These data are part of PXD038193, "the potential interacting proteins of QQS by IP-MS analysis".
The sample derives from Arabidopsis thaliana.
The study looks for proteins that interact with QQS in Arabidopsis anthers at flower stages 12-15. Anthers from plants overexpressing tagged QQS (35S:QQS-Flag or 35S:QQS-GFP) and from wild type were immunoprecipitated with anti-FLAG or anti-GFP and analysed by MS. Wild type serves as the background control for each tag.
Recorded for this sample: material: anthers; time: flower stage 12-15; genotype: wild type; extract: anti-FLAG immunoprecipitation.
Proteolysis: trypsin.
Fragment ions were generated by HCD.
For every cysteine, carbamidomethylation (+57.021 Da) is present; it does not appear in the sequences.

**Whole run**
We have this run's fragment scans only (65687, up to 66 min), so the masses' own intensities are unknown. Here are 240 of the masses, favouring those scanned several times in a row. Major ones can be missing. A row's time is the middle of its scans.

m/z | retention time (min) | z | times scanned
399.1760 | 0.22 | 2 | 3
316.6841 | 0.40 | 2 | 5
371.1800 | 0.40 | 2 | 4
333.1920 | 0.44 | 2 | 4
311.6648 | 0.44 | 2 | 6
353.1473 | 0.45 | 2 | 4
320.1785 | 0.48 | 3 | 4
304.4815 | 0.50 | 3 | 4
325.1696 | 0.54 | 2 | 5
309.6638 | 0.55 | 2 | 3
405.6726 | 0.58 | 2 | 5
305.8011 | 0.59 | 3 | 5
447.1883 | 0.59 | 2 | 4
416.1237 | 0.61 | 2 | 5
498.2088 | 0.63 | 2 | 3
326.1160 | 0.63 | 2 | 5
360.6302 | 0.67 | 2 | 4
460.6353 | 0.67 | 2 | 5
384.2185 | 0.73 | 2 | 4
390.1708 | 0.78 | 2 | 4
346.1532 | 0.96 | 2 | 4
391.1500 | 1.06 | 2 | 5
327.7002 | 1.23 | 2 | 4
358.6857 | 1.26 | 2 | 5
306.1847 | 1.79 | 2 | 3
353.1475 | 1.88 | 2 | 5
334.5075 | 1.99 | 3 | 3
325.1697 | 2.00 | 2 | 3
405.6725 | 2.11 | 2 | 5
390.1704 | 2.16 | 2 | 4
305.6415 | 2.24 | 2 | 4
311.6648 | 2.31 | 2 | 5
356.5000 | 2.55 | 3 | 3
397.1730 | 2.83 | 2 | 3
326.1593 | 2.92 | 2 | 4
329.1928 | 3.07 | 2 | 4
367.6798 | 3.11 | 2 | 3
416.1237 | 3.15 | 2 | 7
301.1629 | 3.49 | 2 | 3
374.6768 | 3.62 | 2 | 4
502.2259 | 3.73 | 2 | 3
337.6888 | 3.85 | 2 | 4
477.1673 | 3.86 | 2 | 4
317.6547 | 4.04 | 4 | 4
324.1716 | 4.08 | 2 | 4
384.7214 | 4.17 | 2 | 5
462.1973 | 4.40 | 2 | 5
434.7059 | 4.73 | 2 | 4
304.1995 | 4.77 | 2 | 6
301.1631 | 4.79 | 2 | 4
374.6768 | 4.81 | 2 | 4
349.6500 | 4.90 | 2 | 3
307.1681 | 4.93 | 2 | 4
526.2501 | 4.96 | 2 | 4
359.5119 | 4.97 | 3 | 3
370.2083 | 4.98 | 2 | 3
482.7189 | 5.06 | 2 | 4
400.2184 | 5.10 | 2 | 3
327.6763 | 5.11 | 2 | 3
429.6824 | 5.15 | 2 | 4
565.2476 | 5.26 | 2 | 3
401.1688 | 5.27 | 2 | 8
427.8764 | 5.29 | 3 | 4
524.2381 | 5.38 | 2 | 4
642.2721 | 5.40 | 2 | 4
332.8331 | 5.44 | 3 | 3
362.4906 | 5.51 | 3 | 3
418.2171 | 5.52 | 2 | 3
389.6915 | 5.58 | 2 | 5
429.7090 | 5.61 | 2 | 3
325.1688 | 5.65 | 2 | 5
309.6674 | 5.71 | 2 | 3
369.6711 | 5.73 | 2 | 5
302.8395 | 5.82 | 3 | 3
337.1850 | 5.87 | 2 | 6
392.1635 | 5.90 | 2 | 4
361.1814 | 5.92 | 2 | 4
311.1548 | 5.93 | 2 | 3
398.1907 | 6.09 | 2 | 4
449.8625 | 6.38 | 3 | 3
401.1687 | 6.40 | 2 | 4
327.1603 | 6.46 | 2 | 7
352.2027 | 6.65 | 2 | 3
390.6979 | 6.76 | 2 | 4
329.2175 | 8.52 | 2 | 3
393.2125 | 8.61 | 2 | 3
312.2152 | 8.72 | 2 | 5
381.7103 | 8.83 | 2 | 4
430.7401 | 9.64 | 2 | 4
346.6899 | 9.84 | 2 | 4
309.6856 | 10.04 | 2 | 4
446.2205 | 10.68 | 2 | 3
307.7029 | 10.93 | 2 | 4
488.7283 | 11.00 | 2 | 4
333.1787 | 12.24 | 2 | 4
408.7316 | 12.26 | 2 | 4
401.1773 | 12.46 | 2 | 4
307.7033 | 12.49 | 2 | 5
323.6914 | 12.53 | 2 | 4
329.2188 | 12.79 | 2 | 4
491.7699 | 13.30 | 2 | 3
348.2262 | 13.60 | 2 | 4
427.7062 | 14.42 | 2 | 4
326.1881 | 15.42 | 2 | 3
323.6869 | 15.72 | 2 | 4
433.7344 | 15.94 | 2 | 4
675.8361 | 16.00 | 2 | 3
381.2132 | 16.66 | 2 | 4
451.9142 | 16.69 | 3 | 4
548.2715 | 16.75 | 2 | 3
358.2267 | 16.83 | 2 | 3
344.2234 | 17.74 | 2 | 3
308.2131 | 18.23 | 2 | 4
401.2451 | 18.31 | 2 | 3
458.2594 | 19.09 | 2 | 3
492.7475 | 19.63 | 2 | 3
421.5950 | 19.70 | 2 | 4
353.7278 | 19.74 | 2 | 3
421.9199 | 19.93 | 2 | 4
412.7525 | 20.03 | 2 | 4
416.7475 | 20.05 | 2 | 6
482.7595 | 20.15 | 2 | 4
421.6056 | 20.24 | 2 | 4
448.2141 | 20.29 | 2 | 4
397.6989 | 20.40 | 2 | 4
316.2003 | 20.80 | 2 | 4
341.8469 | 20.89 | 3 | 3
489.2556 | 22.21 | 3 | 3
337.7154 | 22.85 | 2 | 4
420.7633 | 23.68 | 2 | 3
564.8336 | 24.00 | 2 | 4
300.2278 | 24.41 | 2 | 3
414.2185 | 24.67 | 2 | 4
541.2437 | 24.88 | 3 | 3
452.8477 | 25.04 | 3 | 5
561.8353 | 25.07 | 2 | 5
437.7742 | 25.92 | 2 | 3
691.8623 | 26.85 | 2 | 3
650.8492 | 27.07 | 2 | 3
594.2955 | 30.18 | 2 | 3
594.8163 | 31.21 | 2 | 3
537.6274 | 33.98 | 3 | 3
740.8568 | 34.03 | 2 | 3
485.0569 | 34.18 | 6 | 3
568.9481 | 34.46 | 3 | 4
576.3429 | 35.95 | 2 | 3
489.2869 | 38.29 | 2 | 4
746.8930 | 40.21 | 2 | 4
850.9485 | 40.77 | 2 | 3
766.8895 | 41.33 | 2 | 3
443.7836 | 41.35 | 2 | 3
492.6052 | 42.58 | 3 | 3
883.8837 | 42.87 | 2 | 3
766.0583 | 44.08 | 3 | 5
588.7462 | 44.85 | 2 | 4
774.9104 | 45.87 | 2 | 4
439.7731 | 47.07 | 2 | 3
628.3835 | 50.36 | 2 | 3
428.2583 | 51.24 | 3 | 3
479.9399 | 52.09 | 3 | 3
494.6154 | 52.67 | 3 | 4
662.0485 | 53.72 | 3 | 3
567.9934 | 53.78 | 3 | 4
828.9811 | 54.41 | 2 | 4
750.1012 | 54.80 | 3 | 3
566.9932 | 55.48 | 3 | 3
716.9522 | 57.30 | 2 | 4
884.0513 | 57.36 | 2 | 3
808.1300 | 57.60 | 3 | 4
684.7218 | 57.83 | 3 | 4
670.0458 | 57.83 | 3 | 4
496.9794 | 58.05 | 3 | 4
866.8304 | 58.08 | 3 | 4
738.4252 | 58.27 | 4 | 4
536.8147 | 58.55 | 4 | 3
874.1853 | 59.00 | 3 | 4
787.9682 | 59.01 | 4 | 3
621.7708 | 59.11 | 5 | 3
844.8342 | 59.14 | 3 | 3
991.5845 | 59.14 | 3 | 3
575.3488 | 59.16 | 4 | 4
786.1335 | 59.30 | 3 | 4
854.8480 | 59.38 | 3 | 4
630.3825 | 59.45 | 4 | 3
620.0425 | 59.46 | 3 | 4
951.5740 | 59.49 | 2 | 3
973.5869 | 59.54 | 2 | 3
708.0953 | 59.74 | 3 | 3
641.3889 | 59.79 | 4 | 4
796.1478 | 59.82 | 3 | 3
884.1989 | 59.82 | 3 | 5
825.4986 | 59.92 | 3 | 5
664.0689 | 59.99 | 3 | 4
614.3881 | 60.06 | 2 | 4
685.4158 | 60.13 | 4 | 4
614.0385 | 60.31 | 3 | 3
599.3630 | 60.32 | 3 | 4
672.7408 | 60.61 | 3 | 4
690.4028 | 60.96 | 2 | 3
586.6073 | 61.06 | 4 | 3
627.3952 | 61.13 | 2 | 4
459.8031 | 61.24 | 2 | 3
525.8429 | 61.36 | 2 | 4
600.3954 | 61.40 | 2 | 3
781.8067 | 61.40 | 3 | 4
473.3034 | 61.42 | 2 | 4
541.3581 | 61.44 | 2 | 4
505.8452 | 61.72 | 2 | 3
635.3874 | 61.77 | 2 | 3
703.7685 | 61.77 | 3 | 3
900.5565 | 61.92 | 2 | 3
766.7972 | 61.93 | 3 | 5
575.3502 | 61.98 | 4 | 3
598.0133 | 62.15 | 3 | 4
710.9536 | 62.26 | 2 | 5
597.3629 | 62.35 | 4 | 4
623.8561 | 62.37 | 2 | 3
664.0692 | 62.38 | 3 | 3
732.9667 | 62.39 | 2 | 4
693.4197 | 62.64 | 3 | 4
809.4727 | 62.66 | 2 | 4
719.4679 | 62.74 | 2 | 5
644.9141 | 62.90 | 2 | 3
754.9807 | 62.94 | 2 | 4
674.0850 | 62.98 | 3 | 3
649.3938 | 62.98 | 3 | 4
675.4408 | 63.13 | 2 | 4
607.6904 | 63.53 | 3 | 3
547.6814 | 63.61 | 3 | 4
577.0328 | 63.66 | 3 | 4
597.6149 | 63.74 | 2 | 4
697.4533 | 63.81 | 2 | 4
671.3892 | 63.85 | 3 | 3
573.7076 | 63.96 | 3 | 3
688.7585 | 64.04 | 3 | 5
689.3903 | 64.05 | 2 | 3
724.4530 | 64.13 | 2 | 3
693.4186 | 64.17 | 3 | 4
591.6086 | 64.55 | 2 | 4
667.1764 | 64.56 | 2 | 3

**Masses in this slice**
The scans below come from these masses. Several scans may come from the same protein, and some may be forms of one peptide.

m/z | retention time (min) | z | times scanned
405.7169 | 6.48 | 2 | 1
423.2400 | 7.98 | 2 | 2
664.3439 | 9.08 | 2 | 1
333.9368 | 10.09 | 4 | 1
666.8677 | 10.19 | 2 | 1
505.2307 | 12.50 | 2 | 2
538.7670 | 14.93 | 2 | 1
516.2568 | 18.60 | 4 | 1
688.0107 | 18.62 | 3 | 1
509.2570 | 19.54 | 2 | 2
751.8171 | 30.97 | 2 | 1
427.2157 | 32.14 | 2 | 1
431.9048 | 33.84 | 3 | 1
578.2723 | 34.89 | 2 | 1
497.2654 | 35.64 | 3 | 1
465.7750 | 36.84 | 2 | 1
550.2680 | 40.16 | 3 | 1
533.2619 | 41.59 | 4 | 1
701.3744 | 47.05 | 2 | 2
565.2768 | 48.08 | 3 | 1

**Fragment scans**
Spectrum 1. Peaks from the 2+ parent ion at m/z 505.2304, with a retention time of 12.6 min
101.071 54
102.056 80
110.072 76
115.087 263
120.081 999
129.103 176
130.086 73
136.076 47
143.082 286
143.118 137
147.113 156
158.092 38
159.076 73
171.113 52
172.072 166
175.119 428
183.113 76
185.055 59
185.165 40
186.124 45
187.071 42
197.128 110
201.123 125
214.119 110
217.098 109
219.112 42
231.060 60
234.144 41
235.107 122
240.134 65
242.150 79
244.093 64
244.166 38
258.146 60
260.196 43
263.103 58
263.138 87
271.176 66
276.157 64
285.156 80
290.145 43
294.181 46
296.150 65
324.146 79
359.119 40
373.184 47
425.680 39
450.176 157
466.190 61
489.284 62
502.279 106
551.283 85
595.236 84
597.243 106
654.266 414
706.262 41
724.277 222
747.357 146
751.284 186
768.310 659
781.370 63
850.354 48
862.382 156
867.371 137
Top hit: FDNEDLEK
Reliability: more likely than not, 65%
Fragment annotation: 147.11 (y1) | 276.16 (y2) | 747.36 (y6) | 862.38 (y7) | 263.10 (b2) | 129.10 (y1-H2O) | 130.09 (y1-NH3) | 258.15 (y2-H2O) | 235.11 (a2) | 359.12 (internal DNE) | 102.06 (immonium E) | 120.08 (immonium F)

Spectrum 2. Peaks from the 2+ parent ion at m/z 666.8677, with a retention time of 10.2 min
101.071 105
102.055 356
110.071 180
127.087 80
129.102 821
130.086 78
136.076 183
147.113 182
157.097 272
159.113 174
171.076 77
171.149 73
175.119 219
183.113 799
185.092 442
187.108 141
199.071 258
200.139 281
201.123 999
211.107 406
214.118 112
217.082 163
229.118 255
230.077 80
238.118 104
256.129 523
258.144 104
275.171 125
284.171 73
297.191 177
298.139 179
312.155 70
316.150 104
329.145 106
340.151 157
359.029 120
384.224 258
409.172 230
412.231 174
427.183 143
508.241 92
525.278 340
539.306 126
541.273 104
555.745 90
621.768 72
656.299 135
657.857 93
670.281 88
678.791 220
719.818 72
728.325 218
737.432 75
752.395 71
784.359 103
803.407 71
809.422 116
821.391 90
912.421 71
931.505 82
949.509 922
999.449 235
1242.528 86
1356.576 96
Top hit: SPAKPDVLPSGHK
Reliability: almost certain, 99%
Fragment annotation: 147.11 (y1) | 284.17 (y2) | 525.28 (y5) | 737.43 (y7) | 949.51 (y9) | 539.31 (y10^2) | 185.09 (b2) | 256.13 (b3) | 384.22 (b4) | 129.10 (y1-H2O) | 130.09 (y1-NH3) | 931.51 (y9-H2O) | 238.12 (b3-H2O) | 157.10 (a2) | 657.86 (parent-H2O^2) | 297.19 (internal PAK) | 312.16 (internal PDV) | 110.07 (immonium H)
Probable co-eluting peptide: EVESVVNDQSQQDEHQK, 3+, precursor 666.97. Ions: 229.12 (b2) | 275.17 (y2) | 412.23 (y3) | 541.27 (y4) | 656.30 (y5) | 784.36 (y6) | 912.42 (y7) | 999.45 (y8) | 1242.53 (y10) | 1356.58 (y11)

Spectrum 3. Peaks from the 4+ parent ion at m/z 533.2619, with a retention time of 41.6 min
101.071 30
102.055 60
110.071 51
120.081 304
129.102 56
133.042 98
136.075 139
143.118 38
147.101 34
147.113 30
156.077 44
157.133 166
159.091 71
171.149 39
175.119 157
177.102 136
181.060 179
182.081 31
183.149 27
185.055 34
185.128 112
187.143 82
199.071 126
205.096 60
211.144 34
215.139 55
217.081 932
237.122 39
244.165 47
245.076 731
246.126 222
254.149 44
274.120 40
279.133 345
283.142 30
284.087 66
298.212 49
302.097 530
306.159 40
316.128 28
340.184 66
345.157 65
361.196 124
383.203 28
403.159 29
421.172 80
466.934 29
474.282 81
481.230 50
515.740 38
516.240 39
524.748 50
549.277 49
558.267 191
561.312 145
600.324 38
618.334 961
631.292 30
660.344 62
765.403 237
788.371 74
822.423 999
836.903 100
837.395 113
Top hit: ALCIPGASVHWYDKPEMR
Reliability: highly likely, 90%
Fragment annotation: 175.12 (y1) | 306.16 (y2) | 660.34 (y5) | 631.29 (y9^2) | 788.37 (y13^2) | 836.90 (y14^2) | 558.27 (y14^3) | 185.13 (b2) | 345.16 (b3) | 157.13 (a2) | 102.06 (immonium E) | 110.07 (immonium H) | 133.04 (immonium C(cam)) | 136.08 (immonium Y) | 159.09 (immonium W)

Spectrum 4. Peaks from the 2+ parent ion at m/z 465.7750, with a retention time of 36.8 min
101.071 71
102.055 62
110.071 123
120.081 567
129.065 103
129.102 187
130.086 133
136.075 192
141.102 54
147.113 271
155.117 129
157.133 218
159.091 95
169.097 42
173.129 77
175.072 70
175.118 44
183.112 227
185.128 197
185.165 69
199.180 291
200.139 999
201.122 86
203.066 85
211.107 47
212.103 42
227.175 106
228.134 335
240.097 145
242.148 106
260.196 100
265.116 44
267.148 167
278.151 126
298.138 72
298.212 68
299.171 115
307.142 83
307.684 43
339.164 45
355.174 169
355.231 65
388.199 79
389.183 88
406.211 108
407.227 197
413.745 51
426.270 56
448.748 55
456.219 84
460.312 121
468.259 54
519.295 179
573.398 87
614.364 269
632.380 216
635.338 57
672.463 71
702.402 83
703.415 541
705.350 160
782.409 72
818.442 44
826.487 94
Top hit: NLALLQMK
Reliability: almost certain, 99%
Fragment annotation: 147.11 (y1) | 278.15 (y2) | 406.21 (y3) | 519.30 (y4) | 632.38 (y5) | 703.42 (y6) | 228.13 (b2) | 299.17 (b3) | 129.10 (y1-H2O) | 130.09 (y1-NH3) | 388.20 (y3-H2O) | 389.18 (y3-NH3) | 211.11 (b2-NH3) | 200.14 (a2) | 298.21 (internal LAL) | 355.23 (internal LLQ) | 426.27 (internal ALLQ) | 101.07 (immonium Q)

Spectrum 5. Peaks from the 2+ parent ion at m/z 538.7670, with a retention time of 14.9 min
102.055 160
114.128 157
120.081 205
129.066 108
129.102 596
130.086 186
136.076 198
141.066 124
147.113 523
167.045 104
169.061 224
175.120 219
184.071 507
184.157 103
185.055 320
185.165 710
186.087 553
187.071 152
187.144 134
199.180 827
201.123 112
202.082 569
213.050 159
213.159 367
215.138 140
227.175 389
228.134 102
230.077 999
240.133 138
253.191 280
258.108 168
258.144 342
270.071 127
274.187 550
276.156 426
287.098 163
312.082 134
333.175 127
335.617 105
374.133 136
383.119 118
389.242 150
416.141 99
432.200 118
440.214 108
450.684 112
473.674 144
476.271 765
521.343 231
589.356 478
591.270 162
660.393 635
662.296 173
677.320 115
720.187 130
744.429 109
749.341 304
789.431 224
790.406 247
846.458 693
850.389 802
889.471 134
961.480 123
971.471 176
Top hit: NDGEAISIEK as its M+1 isotope
Reliability: highly likely, 90%
Fragment annotation: 147.11 (y1) | 276.16 (y2) | 389.24 (y3) | 476.27 (y4) | 589.36 (y5) | 660.39 (y6) | 789.43 (y7) | 846.46 (y8) | 961.48 (y9) | 230.08 (b2) | 287.10 (b3) | 416.14 (b4) | 129.10 (y1-H2O) | 130.09 (y1-NH3) | 258.14 (y2-H2O) | 213.05 (b2-NH3) | 270.07 (b3-NH3) | 202.08 (a2) | 258.11 (internal GEA) | 102.06 (immonium E)

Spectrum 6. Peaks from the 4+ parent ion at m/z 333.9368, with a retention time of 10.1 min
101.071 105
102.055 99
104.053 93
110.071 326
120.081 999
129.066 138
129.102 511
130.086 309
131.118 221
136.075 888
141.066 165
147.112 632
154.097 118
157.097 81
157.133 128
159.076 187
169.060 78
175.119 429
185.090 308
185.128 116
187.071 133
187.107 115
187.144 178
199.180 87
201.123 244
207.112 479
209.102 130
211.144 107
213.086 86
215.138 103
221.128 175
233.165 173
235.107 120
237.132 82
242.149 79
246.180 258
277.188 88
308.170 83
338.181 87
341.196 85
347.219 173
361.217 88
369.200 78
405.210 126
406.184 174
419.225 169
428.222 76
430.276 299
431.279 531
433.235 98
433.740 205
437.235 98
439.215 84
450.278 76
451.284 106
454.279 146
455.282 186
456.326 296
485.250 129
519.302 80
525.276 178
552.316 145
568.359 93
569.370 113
The same neutral mass as scan 2, in a different charge state and at about the same time. Recurring here: that scan's b2, y1 and y5.
Top hit: SPAKPDVLPSGHK
Reliability: highly likely, 90%
Fragment annotation: 147.11 (y1) | 341.20 (y3) | 428.22 (y4) | 525.28 (y5) | 185.09 (b2) | 129.10 (y1-H2O) | 130.09 (y1-NH3) | 157.10 (a2) | 110.07 (immonium H)

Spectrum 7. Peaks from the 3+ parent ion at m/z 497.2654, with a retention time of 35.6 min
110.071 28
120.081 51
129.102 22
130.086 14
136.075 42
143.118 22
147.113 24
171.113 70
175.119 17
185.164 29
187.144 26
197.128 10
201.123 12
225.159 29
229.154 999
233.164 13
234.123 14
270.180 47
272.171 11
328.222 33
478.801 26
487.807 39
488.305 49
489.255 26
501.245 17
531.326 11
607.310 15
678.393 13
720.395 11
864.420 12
Top hit: LVYLHAALSESMR
Reliability: highly likely, 90%
Fragment annotation: 175.12 (y1) | 864.42 (y8) | 501.25 (y9^2) | 185.16 (a2) | 110.07 (immonium H) | 136.08 (immonium Y)

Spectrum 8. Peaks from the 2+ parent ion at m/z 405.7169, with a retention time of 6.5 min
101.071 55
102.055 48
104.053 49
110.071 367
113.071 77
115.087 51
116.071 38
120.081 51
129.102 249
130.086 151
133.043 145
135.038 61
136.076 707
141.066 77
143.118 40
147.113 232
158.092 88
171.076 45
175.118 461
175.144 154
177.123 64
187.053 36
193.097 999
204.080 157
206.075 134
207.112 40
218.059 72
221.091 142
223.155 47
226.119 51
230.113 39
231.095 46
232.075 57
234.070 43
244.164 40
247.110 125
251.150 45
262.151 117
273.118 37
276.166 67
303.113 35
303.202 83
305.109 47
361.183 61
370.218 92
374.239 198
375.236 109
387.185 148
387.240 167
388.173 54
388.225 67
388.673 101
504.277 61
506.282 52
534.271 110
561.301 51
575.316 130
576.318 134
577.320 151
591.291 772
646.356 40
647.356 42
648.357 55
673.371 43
Top hit: HPQVMAK
Reliability: highly likely, 90%
Fragment annotation: 147.11 (y1) | 576.32 (y5) | 673.37 (y6) | 129.10 (y1-H2O) | 130.09 (y1-NH3) | 101.07 (immonium Q) | 104.05 (immonium M) | 110.07 (immonium H)

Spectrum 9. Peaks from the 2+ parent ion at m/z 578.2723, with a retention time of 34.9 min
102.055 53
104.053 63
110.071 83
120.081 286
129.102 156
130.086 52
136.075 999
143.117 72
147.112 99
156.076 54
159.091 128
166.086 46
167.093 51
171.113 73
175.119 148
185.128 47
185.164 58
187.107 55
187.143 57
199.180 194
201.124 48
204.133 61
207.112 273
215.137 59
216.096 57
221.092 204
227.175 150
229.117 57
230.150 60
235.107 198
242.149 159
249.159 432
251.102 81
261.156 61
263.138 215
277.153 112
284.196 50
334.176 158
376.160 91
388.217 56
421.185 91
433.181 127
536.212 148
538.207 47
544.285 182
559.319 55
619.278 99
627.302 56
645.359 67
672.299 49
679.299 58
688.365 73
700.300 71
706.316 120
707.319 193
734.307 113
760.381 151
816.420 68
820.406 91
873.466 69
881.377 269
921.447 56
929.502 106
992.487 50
Top hit: YAETFPWGGK
Reliability: highly likely, 90%
Fragment annotation: 147.11 (y1) | 204.13 (y2) | 261.16 (y3) | 544.29 (y5) | 921.45 (y8) | 992.49 (y9) | 235.11 (b2) | 129.10 (y1-H2O) | 130.09 (y1-NH3) | 187.11 (y2-NH3) | 207.11 (a2) | 102.06 (immonium E) | 120.08 (immonium F) | 136.08 (immonium Y) | 159.09 (immonium W)

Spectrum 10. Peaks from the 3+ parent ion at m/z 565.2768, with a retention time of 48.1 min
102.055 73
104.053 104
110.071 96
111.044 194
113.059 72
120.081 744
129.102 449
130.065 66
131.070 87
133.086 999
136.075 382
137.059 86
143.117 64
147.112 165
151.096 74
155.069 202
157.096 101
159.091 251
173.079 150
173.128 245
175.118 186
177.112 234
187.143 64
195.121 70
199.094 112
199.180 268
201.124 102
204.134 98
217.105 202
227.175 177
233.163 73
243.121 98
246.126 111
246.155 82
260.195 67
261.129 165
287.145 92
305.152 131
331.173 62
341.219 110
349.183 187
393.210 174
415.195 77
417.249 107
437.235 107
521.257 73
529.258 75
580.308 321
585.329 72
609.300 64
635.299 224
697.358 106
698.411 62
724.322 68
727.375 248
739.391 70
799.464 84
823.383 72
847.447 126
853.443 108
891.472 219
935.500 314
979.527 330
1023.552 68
Top hit: LLWEAMDSIDQSTGK
Reliability: highly likely, 90%
Fragment annotation: 147.11 (y1) | 204.13 (y2) | 635.30 (y6) | 227.18 (b2) | 129.10 (y1-H2O) | 199.18 (a2) | 102.06 (immonium E) | 104.05 (immonium M) | 159.09 (immonium W)

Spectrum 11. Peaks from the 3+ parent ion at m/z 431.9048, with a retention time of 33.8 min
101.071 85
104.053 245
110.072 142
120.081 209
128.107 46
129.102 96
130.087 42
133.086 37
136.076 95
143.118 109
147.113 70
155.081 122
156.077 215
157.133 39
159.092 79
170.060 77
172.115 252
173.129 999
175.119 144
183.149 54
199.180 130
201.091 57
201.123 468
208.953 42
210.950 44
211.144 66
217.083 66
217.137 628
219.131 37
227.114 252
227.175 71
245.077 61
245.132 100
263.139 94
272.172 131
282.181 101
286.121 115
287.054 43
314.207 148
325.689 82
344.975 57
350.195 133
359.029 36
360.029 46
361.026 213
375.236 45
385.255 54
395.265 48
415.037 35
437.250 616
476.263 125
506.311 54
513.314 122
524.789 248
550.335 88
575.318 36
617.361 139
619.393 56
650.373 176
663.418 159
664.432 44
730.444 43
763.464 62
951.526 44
Top hit: MLPGMLHQIPR as its M+1 isotope
Reliability: almost certain, 99%
Fragment annotation: 175.12 (y1) | 272.17 (y2) | 385.26 (y3) | 513.31 (y4) | 650.37 (y5) | 325.69 (y5^2) | 763.46 (y6) | 951.53 (y8) | 476.26 (y8^2) | 524.79 (y9^2) | 350.20 (y9^3) | 245.13 (b2) | 217.14 (a2) | 286.12 (internal PGM) | 101.07 (immonium Q) | 104.05 (immonium M) | 110.07 (immonium H)

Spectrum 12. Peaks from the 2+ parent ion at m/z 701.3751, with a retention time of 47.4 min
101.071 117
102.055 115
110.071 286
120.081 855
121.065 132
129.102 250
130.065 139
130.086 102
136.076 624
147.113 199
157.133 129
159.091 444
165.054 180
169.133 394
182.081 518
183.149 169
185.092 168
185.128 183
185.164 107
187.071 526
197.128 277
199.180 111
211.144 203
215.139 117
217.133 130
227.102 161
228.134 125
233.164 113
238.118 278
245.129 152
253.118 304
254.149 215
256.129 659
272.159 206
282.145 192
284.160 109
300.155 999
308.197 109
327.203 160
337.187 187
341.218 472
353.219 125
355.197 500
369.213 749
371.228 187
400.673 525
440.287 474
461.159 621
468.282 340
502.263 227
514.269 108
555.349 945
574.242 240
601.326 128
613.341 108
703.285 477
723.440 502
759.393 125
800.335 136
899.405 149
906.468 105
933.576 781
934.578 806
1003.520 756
Top hit: EGLVPFLDNAAQK
Reliability: almost certain, 99%
Fragment annotation: 147.11 (y1) | 759.39 (y7) | 906.47 (y8) | 1003.52 (y9) | 502.26 (y9^2) | 187.07 (b2) | 300.16 (b3) | 129.10 (y1-H2O) | 130.09 (y1-NH3) | 282.15 (b3-H2O) | 102.06 (a1) | 272.16 (a3) | 101.07 (immonium Q) | 120.08 (immonium F)

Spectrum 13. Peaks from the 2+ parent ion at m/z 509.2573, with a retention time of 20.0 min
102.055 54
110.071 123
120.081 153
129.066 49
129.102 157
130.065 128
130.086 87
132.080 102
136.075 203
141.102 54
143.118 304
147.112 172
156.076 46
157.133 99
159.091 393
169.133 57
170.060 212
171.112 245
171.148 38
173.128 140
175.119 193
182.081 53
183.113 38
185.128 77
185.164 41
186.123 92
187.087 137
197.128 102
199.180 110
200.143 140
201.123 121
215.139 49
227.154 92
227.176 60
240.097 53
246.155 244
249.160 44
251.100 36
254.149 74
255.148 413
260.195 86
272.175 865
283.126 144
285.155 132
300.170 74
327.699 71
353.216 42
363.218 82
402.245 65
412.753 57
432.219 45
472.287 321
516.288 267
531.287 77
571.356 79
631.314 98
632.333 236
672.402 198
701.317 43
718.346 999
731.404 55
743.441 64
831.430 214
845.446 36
Top hit: WISDNGGLR
Reliability: almost certain, 99%
Fragment annotation: 175.12 (y1) | 402.25 (y4) | 516.29 (y5) | 631.31 (y6) | 718.35 (y7) | 831.43 (y8) | 300.17 (b2) | 701.32 (y7-NH3) | 272.18 (a2) | 159.09 (immonium W)
Probable co-eluting peptide: GLNVTVADAR, 2+, precursor 508.28. Ions: 171.11 (b2) | 246.16 (y2) | 285.16 (b3) | 432.22 (y4) | 531.29 (y5) | 632.33 (y6) | 731.40 (y7) | 845.45 (y8)

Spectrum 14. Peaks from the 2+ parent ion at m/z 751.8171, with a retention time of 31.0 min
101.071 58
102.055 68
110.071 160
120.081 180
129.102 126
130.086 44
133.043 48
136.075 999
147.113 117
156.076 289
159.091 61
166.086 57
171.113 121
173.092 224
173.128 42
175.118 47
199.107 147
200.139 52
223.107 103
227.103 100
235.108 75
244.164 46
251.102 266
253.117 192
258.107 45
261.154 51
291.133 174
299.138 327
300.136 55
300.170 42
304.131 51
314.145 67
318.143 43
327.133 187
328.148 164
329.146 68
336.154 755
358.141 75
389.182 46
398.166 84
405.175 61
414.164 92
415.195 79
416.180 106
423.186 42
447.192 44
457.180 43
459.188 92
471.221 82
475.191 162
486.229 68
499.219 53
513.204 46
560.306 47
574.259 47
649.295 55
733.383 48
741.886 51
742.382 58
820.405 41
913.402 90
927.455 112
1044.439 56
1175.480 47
Top hit: TPEMMYTYATSAH
Reliability: almost certain, 99%
Fragment annotation: 156.08 (y1) | 314.15 (y3) | 415.20 (y4) | 486.23 (y5) | 649.30 (y6) | 913.40 (y8) | 1044.44 (y9) | 1175.48 (y10) | 199.11 (b2) | 328.15 (b3) | 459.19 (b4) | 171.11 (a2) | 318.14 (internal TYA-H2O) | 336.15 (internal TYA) | 358.14 (internal PEM) | 423.19 (internal YATS) | 499.22 (internal YTYA) | 102.06 (immonium E) | 110.07 (immonium H) | 136.08 (immonium Y)

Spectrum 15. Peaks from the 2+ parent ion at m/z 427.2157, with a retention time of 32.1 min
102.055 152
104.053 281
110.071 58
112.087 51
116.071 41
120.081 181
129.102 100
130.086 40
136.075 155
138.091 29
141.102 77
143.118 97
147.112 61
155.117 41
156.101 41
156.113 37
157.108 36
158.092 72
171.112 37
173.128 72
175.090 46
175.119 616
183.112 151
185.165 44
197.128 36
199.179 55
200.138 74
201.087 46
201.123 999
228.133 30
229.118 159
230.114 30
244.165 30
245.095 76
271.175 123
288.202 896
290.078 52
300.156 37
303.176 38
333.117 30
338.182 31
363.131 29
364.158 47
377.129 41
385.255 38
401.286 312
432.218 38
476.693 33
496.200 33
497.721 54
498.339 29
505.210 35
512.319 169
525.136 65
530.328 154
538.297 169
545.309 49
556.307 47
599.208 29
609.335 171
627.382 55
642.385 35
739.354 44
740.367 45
Top hit: (ac)-AMASLYR
Reliability: almost certain, 99%
Fragment annotation: 175.12 (y1) | 338.18 (y2) | 538.30 (y4) | 609.34 (y5) | 740.37 (y6) | 245.10 (b2) | 157.11 (y1-H2O) | 158.09 (y1-NH3) | 104.05 (immonium M) | 112.09 (immonium R-NH3) | 136.08 (immonium Y)

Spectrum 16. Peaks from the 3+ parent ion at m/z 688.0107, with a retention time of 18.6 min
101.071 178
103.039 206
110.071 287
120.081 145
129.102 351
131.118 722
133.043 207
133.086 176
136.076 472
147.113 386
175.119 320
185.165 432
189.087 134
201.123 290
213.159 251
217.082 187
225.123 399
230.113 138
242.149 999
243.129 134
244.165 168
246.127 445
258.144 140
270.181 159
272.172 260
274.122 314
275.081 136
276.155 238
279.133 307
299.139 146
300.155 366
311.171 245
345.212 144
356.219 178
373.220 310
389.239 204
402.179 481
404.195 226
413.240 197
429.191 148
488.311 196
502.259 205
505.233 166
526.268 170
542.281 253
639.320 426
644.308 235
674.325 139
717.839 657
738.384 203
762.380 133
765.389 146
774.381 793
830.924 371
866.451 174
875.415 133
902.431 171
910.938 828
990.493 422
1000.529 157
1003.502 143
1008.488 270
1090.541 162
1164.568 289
Top hit: LQCILSEQSHQVHETPR
Reliability: almost certain, 99%
Fragment annotation: 175.12 (y1) | 272.17 (y2) | 373.22 (y3) | 502.26 (y4) | 639.32 (y5) | 738.38 (y6) | 866.45 (y7) | 1003.50 (y8) | 1090.54 (y9) | 674.33 (y11^2) | 717.84 (y12^2) | 774.38 (y13^2) | 830.92 (y14^2) | 910.94 (y15^2) | 242.15 (b2) | 402.18 (b3) | 902.43 (y15-NH3^2) | 225.12 (b2-NH3) | 189.09 (internal SE-CO) | 201.12 (internal LS) | 217.08 (internal SE) | 246.13 (internal CI-CO) | 274.12 (internal CI) | 101.07 (immonium Q) | 110.07 (immonium H) | 133.04 (immonium C(cam))

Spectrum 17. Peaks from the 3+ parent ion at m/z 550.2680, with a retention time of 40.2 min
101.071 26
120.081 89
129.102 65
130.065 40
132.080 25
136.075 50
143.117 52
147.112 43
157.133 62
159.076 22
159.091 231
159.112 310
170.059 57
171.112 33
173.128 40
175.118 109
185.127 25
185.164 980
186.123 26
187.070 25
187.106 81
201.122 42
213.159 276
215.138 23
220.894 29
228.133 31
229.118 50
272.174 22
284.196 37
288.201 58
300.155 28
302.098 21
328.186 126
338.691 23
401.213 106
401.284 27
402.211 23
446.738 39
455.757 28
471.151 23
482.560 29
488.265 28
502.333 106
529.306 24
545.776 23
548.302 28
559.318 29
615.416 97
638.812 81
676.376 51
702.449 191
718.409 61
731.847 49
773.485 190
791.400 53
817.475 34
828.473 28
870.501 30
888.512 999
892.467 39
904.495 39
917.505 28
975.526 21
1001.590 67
Top hit: SVWGEDALDFKPER
Reliability: almost certain, 99%
Fragment annotation: 175.12 (y1) | 401.21 (y3) | 529.31 (y4) | 676.38 (y5) | 338.69 (y5^2) | 791.40 (y6) | 904.50 (y7) | 975.53 (y8) | 488.27 (y8^2) | 545.78 (y9^2) | 638.81 (y11^2) | 731.85 (y12^2) | 187.11 (b2) | 159.11 (a2) | 300.16 (internal DAL) | 302.10 (internal GED) | 120.08 (immonium F) | 159.09 (immonium W)

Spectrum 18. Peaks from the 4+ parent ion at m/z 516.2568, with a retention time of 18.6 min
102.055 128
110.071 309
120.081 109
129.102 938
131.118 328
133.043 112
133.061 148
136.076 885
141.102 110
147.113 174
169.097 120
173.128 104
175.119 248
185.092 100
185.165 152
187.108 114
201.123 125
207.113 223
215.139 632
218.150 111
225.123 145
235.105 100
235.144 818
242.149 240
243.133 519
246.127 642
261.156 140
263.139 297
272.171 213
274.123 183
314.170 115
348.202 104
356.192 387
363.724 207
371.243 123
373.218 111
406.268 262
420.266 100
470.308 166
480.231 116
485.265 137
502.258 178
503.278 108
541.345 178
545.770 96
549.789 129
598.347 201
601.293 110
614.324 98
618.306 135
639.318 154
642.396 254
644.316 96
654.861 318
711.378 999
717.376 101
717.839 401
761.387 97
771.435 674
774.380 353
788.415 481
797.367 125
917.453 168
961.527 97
The same neutral mass as scan 16, in a different charge state and at about the same time. Shared peaks include that scan's b2, y1, y2, y3, y4, y5, y12^2 and y13^2.
Top hit: LQCILSEQSHQVHETPR
Reliability: almost certain, 99%
Fragment annotation: 175.12 (y1) | 272.17 (y2) | 373.22 (y3) | 502.26 (y4) | 639.32 (y5) | 545.77 (y9^2) | 717.84 (y12^2) | 774.38 (y13^2) | 242.15 (b2) | 356.19 (y3-NH3) | 601.29 (y10-NH3^2) | 225.12 (b2-NH3) | 102.06 (immonium E) | 110.07 (immonium H) | 133.04 (immonium C(cam))

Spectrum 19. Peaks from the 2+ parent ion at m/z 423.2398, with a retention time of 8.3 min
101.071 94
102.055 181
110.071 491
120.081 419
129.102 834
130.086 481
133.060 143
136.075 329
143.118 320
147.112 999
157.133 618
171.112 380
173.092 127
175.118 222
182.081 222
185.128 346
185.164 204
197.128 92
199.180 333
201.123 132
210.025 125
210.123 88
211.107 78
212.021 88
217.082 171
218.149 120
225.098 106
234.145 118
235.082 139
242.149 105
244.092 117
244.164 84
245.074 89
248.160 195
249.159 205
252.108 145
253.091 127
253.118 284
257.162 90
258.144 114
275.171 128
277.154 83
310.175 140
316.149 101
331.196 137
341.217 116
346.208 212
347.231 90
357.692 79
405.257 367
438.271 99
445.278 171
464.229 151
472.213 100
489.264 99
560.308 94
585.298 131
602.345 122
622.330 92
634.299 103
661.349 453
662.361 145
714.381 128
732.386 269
Top hit: LATDVAQK
Reliability: almost certain, 99%
Fragment annotation: 147.11 (y1) | 275.17 (y2) | 346.21 (y3) | 445.28 (y4) | 560.31 (y5) | 661.35 (y6) | 732.39 (y7) | 185.13 (b2) | 129.10 (y1-H2O) | 130.09 (y1-NH3) | 257.16 (y2-H2O) | 258.14 (y2-NH3) | 714.38 (y7-H2O) | 357.69 (y7-H2O^2) | 157.13 (a2) | 316.15 (internal TDV) | 101.07 (immonium Q)

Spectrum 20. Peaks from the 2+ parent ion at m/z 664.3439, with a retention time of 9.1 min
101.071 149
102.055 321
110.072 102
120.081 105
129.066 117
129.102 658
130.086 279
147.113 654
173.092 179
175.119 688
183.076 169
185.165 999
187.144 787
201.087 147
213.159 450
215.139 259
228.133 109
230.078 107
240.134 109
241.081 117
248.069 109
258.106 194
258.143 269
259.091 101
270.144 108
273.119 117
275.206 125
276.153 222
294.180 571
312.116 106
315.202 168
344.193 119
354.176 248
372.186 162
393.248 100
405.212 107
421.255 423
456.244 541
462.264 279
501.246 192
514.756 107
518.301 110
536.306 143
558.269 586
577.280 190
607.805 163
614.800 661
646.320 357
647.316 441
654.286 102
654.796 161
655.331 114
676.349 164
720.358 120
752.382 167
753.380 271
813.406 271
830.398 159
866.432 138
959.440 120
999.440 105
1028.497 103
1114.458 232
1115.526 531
Top hit: LVSSQHVDSVEK
Reliability: almost certain, 99%
Fragment annotation: 147.11 (y1) | 276.15 (y2) | 577.28 (y5) | 676.35 (y6) | 813.41 (y7) | 1028.50 (y9) | 514.76 (y9^2) | 1115.53 (y10) | 558.27 (y10^2) | 607.81 (y11^2) | 213.16 (b2) | 866.43 (b8) | 129.10 (y1-H2O) | 130.09 (y1-NH3) | 258.14 (y2-H2O) | 185.17 (a2) | 655.33 (parent-H2O^2) | 101.07 (immonium Q) | 102.06 (immonium E) | 110.07 (immonium H)

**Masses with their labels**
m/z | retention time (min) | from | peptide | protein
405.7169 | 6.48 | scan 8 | HPQVMAK | CYP96A15
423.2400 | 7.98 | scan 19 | LATDVAQK | phosphoribosylaminoimidazole carboxylase (O80937)
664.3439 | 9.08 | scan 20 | LVSSQHVDSVEK | PCS1
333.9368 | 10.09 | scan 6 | SPAKPDVLPSGHK | CYP96A15
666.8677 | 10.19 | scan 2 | SPAKPDVLPSGHK | CYP96A15
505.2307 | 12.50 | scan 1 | FDNEDLEK (uncertain) | CYP96A15, if the peptide is right
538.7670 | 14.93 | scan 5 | NDGEAISIEK as its M+1 isotope | CER2
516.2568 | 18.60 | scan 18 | LQCILSEQSHQVHETPR | phosphoribosylaminoimidazole carboxylase (O80937)
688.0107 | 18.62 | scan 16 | LQCILSEQSHQVHETPR | phosphoribosylaminoimidazole carboxylase (O80937)
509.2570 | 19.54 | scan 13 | WISDNGGLR | CYP96A15
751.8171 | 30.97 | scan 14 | TPEMMYTYATSAH | phosphoribosylaminoimidazole carboxylase (O80937)
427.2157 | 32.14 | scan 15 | (ac)-AMASLYR | PCS1
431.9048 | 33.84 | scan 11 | MLPGMLHQIPR as its M+1 isotope | CYP96A15
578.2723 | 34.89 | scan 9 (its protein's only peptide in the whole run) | YAETFPWGGK | HY2 (rests on one peptide)
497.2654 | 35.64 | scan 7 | LVYLHAALSESMR | CYP96A15
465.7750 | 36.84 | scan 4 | NLALLQMK | CYP96A15
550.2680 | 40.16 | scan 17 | SVWGEDALDFKPER | CYP96A15
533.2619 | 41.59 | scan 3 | ALCIPGASVHWYDKPEMR | phosphoribosylaminoimidazole carboxylase (O80937)
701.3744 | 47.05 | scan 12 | EGLVPFLDNAAQK | CYP96A15
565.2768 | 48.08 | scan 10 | LLWEAMDSIDQSTGK | PCS1

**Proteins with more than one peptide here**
- Scans 2, 4, 6, 7, 8, 11, 12, 13 and 17: 8 peptides of Alkane hydroxylase MAH1 (CYP96A15, Q9FVS9). These scans cover residues 41-51, 154-166, 328-334, 351-363, 374-386, 405-427 and 448-455 of its 497 residues. Scan 1 may belong here too.
- Scans 3, 14, 16, 18 and 19: 4 peptides of phosphoribosylaminoimidazole carboxylase (At2g37690, O80937). These scans cover residues 319-326, 424-441, 463-479 and 517-529 of its 645 residues.
- Scans 10, 15 and 20: 3 peptides of Glutathione gamma-glutamylcysteinyltransferase 1 (PCS1, Q9S7Z3). These scans cover residues 2-8, 195-209 and 250-261 of its 485 residues.